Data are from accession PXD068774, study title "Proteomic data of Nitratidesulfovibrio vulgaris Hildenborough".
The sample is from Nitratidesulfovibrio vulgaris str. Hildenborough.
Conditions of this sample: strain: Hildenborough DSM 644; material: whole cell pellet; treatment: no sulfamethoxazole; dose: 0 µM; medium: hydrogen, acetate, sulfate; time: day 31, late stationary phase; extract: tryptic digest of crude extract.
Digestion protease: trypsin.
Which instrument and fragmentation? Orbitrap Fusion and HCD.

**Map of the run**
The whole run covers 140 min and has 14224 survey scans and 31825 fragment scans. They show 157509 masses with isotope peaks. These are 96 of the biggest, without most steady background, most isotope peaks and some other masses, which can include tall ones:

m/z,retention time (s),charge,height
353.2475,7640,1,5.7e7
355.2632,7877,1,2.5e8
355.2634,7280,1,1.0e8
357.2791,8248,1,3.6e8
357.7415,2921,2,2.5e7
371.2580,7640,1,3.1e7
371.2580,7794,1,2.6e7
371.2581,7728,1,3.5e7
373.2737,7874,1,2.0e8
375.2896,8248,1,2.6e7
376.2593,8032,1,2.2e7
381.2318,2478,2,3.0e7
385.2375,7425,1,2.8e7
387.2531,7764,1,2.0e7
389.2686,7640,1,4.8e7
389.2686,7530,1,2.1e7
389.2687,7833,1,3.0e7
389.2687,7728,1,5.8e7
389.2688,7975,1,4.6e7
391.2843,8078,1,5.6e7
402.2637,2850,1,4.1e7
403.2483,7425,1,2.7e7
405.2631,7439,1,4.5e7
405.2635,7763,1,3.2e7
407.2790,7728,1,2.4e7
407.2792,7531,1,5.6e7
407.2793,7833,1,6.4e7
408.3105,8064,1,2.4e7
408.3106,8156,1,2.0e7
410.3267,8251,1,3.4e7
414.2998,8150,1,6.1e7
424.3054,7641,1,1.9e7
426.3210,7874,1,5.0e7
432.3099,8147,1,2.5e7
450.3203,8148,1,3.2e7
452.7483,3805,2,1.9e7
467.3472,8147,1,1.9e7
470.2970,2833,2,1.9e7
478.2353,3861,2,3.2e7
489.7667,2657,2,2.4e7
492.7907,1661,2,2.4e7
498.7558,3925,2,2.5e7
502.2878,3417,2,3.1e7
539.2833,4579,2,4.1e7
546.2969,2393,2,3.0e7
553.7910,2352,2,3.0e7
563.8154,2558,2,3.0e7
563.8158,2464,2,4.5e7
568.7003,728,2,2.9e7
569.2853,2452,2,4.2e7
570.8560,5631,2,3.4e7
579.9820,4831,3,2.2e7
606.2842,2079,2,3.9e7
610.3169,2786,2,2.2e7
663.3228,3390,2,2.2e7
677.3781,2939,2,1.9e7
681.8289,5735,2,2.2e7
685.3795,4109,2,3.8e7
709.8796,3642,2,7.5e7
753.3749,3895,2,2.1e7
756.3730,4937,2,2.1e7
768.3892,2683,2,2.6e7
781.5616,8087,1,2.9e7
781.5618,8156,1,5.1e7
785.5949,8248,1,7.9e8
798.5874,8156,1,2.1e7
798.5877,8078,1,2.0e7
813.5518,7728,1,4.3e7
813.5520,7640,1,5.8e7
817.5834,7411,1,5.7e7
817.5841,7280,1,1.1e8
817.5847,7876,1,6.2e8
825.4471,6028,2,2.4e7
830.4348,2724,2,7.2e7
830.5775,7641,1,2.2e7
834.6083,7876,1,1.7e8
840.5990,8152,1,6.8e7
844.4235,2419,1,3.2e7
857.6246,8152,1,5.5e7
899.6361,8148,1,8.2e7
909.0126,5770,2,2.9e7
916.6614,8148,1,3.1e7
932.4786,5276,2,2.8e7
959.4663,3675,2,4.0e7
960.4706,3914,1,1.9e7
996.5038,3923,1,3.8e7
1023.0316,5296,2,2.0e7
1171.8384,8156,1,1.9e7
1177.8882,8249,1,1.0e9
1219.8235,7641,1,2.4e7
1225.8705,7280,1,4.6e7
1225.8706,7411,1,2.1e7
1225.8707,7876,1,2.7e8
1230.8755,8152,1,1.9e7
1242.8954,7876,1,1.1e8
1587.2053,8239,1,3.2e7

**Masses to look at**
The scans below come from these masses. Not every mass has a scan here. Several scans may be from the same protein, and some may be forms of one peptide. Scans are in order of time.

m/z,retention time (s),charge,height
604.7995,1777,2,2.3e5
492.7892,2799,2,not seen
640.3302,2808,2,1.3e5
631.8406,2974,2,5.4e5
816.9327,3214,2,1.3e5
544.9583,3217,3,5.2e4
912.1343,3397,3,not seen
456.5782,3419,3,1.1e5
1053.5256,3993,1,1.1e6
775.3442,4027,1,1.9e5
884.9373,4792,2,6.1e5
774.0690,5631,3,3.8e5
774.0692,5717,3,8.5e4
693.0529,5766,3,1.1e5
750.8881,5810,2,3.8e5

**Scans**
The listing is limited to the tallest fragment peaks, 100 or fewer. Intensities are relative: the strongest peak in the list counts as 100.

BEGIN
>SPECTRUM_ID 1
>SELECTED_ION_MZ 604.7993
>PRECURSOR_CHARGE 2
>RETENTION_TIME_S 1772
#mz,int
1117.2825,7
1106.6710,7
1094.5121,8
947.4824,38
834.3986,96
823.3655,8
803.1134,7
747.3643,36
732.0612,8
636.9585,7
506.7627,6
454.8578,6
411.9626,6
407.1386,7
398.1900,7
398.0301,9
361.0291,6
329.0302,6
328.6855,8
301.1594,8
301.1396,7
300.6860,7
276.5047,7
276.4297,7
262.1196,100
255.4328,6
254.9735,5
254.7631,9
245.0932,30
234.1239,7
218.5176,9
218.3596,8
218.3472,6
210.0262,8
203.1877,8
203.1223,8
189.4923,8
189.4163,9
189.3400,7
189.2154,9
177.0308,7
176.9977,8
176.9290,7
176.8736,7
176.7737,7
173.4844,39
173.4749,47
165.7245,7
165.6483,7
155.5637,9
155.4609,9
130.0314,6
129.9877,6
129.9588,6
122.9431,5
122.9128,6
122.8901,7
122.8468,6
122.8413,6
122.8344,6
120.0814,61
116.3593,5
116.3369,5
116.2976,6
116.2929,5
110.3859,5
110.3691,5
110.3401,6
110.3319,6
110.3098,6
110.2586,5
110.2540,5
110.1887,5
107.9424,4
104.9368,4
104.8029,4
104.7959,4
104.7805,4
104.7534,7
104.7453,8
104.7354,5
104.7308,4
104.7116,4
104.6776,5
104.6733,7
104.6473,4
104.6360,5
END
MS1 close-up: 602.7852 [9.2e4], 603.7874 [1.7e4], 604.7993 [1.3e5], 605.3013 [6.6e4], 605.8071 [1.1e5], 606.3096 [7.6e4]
Ranking:
1. FNISSADQAQK, fairly confident
Peak annotations:
  120.0814 imm(F)
  234.1239 a(2)
  245.0932 b(2)-NH3
  262.1196 b(2)
  747.3643 y(7)
  834.3986 y(8)
  947.4824 y(9)

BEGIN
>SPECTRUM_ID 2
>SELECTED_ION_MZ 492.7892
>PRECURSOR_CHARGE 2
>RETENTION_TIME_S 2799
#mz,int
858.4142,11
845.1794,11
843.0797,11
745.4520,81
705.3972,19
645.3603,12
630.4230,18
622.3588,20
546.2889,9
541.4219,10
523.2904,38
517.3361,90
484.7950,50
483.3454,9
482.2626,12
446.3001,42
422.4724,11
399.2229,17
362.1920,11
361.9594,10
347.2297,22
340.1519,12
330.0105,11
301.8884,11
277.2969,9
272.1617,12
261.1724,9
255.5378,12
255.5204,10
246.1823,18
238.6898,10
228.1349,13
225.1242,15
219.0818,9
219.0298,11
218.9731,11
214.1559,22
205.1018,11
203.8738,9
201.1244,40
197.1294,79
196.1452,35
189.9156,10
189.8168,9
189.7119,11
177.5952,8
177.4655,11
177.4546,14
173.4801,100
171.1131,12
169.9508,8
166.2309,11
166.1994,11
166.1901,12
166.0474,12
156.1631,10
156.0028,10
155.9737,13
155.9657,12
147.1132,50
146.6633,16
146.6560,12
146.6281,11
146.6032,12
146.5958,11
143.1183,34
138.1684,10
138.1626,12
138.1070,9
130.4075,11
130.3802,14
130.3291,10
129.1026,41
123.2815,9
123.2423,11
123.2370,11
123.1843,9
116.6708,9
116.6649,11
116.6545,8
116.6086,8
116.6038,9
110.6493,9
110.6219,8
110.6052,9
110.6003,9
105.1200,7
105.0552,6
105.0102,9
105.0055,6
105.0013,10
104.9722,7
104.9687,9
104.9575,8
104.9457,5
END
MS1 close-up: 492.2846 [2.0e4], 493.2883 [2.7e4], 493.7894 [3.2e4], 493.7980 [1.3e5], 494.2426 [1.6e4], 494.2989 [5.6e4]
Ranking:
1. (pyro)-QLDKAVLSK, tentative
Peak annotations:
  129.1026 y(1)-H2O
  147.1132 y(1)
  197.1294 a(2)
  225.1242 b(2)
  340.1519 b(3)
  347.2297 y(3)
  446.3001 y(4)
  517.3361 y(5)

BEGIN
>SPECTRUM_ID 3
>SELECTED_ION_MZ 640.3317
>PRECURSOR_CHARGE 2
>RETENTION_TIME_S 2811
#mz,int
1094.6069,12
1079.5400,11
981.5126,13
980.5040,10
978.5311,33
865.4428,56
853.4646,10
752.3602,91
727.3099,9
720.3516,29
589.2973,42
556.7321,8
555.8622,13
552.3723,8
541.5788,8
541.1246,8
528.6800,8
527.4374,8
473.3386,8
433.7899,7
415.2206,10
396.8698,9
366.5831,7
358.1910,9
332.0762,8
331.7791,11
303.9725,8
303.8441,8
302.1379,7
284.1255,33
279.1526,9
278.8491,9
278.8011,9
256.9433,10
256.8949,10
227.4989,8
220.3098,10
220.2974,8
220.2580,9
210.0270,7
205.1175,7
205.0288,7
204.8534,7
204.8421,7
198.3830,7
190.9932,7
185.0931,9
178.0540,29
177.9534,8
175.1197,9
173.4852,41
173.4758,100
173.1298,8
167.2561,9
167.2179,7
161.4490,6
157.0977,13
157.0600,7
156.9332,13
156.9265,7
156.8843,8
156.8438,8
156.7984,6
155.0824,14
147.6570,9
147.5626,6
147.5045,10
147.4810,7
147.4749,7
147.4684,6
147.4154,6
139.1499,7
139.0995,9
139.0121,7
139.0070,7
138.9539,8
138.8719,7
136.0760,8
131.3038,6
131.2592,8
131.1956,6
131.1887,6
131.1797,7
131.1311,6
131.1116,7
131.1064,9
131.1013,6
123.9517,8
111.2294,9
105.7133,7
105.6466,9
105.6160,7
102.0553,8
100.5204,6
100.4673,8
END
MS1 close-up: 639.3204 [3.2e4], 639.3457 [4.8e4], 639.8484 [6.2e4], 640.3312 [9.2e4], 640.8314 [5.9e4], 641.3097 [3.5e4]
Ranking:
1. ATELLYGEVER, confident
Peak annotations:
  102.0553 imm(E)
  136.0760 imm(Y)
  155.0824 b(2)-H2O
  175.1197 y(1)
  284.1255 b(3)-H2O
  302.1379 b(3)
  415.2206 b(4)
  589.2973 y(5)
  752.3602 y(6)
  865.4428 y(7)
  978.5311 y(8)

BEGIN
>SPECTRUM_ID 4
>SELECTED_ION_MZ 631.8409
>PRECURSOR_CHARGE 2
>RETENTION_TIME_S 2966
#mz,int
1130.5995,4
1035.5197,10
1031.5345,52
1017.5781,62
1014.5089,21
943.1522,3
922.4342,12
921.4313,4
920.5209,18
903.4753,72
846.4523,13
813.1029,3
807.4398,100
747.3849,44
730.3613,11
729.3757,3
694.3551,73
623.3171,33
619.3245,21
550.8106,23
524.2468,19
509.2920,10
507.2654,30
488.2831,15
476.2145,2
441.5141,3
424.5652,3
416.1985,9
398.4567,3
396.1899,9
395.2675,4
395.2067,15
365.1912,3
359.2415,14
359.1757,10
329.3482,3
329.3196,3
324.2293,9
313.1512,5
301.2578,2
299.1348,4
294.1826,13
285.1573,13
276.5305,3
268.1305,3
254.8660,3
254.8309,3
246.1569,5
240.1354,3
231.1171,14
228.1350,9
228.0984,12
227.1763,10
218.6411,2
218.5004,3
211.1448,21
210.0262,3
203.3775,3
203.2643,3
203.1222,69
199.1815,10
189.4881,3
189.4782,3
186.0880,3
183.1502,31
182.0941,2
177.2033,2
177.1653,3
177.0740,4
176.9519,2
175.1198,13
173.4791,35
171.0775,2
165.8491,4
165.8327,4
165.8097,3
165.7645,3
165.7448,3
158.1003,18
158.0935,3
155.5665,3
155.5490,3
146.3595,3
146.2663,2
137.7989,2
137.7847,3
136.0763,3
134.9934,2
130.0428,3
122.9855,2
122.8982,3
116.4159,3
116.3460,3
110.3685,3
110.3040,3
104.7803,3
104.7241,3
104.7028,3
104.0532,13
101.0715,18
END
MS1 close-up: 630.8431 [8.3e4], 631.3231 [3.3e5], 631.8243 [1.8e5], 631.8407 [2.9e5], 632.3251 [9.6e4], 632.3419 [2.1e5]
Ranking:
1. GSTPIIAVEYGR, confident
Peak annotations:
  136.0763 imm(Y)
  158.0935 y(1)-NH3
  175.1198 y(1)
  228.0984 b(3)-H2O
  324.2293 PII internal
  395.2067 y(3)
  395.2675 PIIA internal
  509.2920 y(9)^2+
  524.2468 y(4)
  550.8106 y(10)-H2O^2+
  623.3171 y(5)
  694.3551 y(6)
  807.4398 y(7)
  920.5209 y(8)
  1017.5781 y(9)
Probably co-isolated: MVQGVQMELAR (2+), giving b(2) 231.1171, y(2) 246.1569, b(3) 359.1757, y(3) 359.2415, b(4) 416.1985, y(4) 488.2831, y(5) 619.3245, y(6) 747.3849, y(7) 846.4523, y(8) 903.4753, y(9) 1031.5345, y(10) 1130.5995

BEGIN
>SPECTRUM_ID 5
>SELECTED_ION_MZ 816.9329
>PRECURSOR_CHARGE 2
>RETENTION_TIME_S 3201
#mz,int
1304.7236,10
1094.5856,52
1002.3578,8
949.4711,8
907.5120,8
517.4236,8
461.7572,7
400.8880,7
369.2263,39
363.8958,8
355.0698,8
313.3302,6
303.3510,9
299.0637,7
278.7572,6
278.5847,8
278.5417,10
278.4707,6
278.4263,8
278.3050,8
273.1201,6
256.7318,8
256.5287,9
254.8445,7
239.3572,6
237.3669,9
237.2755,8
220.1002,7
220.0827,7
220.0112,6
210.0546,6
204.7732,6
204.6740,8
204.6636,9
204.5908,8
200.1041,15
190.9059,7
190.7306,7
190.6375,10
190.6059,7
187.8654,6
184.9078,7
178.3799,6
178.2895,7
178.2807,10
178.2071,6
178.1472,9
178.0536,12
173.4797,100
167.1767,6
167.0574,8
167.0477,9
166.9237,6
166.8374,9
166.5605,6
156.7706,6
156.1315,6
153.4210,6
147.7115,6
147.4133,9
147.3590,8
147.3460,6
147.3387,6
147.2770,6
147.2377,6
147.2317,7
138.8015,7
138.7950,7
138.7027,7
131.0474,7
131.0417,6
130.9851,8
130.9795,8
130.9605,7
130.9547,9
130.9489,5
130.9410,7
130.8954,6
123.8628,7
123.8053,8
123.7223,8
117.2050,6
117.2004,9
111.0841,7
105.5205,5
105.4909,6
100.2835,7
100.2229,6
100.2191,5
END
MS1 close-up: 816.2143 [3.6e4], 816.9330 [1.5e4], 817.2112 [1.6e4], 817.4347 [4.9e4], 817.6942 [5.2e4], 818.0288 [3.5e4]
Ranking:
1. AQEPIPDVVVTDPPR, fairly confident
Peak annotations:
  200.1041 b(2)
  369.2263 y(3)
  1094.5856 y(10)
  1304.7236 y(12)

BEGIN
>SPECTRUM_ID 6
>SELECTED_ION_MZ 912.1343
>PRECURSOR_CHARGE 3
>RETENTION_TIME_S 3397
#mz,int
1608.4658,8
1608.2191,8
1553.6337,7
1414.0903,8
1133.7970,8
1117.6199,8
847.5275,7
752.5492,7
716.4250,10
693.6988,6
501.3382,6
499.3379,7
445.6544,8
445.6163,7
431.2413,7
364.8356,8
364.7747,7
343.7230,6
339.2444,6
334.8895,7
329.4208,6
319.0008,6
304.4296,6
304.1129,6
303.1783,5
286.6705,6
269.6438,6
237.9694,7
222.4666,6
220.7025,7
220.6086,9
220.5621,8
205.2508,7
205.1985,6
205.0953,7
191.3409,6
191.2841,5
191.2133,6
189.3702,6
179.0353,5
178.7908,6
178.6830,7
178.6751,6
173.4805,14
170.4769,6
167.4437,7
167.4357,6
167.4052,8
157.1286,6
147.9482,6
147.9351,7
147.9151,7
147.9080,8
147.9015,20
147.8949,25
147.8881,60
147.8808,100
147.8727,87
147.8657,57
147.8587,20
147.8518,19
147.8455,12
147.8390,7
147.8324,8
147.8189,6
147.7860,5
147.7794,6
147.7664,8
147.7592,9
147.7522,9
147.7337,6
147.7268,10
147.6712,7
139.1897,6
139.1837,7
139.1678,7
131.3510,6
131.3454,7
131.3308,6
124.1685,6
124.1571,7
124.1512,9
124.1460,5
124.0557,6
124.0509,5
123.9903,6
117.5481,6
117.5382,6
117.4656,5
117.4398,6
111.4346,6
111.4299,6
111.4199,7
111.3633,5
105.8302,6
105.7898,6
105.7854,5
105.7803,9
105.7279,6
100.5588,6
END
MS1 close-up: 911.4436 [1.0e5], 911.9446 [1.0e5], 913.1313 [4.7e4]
Ranking: no reliable match

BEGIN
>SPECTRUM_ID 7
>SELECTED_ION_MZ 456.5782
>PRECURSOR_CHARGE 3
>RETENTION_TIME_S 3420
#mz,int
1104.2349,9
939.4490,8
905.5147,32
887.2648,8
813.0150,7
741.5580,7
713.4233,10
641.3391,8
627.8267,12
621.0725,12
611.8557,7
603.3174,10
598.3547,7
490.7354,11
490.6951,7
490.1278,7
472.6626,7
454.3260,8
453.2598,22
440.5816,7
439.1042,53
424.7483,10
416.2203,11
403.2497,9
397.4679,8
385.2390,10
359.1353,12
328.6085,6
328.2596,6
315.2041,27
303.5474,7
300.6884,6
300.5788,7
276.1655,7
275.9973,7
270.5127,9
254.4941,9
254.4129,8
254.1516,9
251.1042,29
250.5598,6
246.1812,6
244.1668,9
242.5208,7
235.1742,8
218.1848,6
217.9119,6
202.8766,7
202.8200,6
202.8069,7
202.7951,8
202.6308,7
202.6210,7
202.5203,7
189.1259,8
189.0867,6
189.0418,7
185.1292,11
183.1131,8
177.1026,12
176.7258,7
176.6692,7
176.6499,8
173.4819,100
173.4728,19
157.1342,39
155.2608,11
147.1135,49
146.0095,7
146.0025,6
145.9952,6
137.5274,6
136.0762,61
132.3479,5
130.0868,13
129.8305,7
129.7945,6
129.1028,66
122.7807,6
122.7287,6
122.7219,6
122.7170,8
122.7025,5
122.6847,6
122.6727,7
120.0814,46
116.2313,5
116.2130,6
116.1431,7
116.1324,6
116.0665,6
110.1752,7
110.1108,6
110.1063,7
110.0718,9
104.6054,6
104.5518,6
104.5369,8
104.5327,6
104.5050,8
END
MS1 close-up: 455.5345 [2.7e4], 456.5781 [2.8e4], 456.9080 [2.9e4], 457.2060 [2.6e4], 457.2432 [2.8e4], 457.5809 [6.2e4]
Ranking:
1. LADYGPDKYVVK, confident
Peak annotations:
  129.1028 y(1)-H2O
  130.0868 y(1)-NH3
  136.0762 imm(Y)
  147.1135 y(1)
  157.1342 a(2)
  185.1292 b(2)
  246.1812 y(2)
  424.7483 y(7)^2+
  453.2598 y(8)^2+
  603.3174 PDKYV internal
  627.8267 y(11)^2+
  905.5147 y(8)

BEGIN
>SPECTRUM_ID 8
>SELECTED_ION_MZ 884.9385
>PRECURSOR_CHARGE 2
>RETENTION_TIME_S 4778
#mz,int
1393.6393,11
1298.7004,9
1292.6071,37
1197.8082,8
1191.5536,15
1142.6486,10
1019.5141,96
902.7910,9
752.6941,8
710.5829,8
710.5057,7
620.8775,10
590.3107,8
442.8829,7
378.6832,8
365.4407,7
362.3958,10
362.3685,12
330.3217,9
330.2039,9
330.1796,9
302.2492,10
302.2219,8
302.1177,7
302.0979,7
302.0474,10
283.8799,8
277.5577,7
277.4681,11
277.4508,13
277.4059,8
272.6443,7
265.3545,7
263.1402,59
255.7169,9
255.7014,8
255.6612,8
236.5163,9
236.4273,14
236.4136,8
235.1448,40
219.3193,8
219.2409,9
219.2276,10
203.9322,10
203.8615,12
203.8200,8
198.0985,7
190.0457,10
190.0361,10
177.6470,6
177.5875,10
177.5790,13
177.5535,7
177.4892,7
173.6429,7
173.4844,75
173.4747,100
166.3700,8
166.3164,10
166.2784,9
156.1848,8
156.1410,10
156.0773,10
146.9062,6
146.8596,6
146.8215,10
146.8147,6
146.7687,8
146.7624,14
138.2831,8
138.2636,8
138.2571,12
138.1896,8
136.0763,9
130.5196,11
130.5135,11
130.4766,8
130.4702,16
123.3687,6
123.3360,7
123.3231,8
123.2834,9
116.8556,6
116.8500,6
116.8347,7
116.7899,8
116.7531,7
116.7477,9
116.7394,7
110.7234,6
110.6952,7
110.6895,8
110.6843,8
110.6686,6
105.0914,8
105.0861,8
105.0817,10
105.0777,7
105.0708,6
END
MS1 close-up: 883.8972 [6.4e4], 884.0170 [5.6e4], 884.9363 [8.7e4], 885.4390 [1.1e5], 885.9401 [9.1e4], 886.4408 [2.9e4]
Ranking:
1. VYLTTGDPSDIESLMK, fairly confident
Peak annotations:
  136.0763 imm(Y)
  235.1448 a(2)
  263.1402 b(2)
  1019.5141 y(9)
  1191.5536 y(11)
  1292.6071 y(12)
  1393.6393 y(13)

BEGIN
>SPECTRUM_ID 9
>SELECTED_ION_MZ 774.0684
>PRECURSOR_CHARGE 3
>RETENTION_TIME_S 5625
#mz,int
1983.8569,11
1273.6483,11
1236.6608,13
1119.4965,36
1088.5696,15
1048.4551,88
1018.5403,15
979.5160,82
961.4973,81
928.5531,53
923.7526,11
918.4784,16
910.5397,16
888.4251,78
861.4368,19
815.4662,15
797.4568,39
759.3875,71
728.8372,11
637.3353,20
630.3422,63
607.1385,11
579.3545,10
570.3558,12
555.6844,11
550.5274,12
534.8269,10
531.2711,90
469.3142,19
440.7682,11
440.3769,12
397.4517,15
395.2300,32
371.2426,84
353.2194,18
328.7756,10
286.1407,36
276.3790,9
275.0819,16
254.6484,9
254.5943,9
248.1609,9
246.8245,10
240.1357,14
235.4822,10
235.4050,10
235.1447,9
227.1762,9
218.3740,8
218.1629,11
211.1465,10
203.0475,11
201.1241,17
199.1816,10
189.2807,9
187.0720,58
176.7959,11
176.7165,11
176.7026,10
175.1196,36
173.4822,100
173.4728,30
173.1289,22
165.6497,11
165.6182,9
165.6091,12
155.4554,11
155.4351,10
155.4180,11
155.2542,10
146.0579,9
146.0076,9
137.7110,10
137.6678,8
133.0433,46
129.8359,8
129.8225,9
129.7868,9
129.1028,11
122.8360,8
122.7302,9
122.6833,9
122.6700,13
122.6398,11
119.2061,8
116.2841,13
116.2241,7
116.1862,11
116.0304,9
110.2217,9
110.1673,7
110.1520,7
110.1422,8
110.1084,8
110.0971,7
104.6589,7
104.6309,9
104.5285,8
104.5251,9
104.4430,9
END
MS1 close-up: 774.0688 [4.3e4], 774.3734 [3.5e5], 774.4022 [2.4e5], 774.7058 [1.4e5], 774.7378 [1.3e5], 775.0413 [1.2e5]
Ranking:
1. EGVISIEQDIEKPESSAIFTK, fairly confident
Peak annotations:
  129.1028 y(1)-H2O
  187.0720 b(2)
  248.1609 y(2)
  286.1407 b(3)
  395.2300 y(3)
  579.3545 y(5)
  861.4368 y(15)^2+
  961.4973 y(17)^2+
  979.5160 y(9)
  1236.6608 y(11)

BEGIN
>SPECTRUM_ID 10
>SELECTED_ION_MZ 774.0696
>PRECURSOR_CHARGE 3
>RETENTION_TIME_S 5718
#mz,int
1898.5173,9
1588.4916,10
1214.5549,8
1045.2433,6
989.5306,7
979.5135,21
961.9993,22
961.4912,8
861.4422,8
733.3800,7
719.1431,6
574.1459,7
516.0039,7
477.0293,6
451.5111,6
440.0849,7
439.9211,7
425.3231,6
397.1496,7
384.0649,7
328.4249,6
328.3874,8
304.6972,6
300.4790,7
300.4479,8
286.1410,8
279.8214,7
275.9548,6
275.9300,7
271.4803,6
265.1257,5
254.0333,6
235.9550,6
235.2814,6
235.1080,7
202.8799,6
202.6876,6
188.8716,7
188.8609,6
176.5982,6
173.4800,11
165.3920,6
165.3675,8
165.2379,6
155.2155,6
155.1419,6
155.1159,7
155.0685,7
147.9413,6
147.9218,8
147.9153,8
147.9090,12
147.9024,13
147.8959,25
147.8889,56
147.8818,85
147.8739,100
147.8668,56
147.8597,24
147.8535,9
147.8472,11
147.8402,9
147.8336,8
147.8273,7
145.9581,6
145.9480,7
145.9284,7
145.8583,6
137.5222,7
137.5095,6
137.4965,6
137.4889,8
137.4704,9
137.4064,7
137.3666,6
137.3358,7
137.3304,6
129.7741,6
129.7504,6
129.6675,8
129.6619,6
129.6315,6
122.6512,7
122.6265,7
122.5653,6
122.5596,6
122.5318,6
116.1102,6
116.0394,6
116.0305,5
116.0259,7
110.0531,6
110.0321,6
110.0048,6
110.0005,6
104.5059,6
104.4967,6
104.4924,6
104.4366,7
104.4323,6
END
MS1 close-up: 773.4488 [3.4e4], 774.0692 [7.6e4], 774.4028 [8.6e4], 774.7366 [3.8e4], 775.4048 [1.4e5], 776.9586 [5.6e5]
Same precursor as scan 9, but 2 min later. Shared peaks include scan 9's b(3), y(9), y(15)^2+ and y(17)^2+.
Ranking:
1. EGVISIEQDIEKPESSAIFTK, tentative
Peak annotations:
  286.1410 b(3)
  861.4422 y(15)^2+
  961.4912 y(17)^2+
  979.5135 y(9)

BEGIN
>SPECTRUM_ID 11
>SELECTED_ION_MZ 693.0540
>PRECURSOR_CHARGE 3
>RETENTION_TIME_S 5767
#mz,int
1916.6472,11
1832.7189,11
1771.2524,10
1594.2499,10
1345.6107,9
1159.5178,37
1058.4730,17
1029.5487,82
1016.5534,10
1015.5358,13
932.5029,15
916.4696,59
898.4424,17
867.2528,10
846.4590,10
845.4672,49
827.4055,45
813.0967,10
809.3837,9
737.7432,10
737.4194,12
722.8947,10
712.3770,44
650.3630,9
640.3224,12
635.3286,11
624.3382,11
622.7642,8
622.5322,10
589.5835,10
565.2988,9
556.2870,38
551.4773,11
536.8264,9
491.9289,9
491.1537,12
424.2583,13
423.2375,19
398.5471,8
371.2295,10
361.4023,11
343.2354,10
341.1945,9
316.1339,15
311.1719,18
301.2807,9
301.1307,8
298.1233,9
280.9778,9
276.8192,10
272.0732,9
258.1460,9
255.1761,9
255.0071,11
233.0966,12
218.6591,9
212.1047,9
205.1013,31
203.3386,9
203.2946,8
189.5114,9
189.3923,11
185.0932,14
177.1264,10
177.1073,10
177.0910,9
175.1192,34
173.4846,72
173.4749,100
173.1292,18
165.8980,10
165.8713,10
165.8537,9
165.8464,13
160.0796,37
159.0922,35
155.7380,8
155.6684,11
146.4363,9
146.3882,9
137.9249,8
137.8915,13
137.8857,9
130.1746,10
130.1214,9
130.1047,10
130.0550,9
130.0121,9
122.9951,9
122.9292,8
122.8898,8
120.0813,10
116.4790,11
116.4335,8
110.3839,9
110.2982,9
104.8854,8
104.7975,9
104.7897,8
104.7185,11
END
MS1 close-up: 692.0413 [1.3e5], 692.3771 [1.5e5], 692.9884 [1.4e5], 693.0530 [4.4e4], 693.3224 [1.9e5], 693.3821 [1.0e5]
Ranking:
1. IEAPNVLPTLPSPLQQGFR, fairly confident
Peak annotations:
  120.0813 imm(F)
  175.1192 y(1)
  423.2375 y(7)^2+
  624.3382 b(6)
  635.3286 y(5)
  737.4194 b(7)
  845.4672 y(7)
  932.5029 y(8)
  1029.5487 y(9)
Probably co-isolated: MTTVEGLWTC(cam)ADGVGASGHK (3+), giving b(2) 233.0966, y(3) 341.1945, y(6) 556.2870, y(8) 712.3770, y(9) 827.4055, y(10) 898.4424, y(11) 1058.4730, y(12) 1159.5178

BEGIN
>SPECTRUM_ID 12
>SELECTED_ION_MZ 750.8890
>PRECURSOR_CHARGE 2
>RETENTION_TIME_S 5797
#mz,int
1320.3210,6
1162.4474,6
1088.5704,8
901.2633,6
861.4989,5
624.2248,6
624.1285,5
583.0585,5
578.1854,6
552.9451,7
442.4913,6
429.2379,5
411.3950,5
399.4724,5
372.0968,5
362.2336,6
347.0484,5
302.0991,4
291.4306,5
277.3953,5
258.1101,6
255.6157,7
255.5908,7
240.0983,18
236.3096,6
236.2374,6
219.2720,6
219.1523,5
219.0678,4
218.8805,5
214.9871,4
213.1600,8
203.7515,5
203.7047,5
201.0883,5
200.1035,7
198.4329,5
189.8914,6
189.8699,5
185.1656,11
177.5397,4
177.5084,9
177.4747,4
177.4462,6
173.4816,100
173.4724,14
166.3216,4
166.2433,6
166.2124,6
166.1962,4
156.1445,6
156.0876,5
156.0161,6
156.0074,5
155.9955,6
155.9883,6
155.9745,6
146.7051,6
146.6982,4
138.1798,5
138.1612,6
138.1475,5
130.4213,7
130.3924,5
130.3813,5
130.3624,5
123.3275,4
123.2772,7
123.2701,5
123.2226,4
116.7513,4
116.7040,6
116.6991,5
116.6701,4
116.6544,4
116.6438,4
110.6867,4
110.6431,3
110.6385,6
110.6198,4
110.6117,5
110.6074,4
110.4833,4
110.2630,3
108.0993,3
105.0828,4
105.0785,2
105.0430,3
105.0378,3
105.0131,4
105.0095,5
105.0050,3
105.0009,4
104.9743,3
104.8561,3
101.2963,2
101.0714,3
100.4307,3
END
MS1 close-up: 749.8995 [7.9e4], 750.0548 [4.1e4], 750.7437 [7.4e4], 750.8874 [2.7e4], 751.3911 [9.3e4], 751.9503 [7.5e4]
Ranking: no peptide assigned

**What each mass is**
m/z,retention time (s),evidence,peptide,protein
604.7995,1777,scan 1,FNISSADQAQK,Uncharacterized protein (Q72AP4)
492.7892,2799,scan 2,(pyro)-QLDKAVLSK (uncertain),"Uncharacterized protein (Q72AP4), if the peptide is right"
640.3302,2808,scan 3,ATELLYGEVER,DVU_0924
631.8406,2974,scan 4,GSTPIIAVEYGR,motA-3
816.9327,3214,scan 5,AQEPIPDVVVTDPPR,DVU_0924
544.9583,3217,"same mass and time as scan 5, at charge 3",AQEPIPDVVVTDPPR,DVU_0924
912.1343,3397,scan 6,unknown,-
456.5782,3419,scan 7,LADYGPDKYVVK,Uncharacterized protein (Q72AP4)
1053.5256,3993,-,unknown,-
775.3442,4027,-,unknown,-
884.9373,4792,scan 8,VYLTTGDPSDIESLMK,motA-3
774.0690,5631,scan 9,EGVISIEQDIEKPESSAIFTK,motA-3
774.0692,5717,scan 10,EGVISIEQDIEKPESSAIFTK (uncertain),"motA-3, if the peptide is right"
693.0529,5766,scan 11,IEAPNVLPTLPSPLQQGFR,DVU_0924
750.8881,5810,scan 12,unknown,-

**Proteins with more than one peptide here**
- Scans 1 and 7: 2 peptides of Uncharacterized protein (DVU_1948, Q72AP4). These scans cover residues 47-58 and 73-83 of its 96 residues. Scan 2 may belong here too.
- Scans 3, 5 and 11: 3 peptides of Uncharacterized RNA methyltransferase DVU_0924 (DVU_0924, Q72DK5). These scans cover residues 111-129, 293-303 and 378-392 of its 468 residues.
- Scans 4, 8 and 9: 3 peptides of Chemotaxis protein MotA (motA-3, Q728J5). These scans cover residues 92-112, 132-147 and 250-261 of its 281 residues. Scan 10 may belong here too.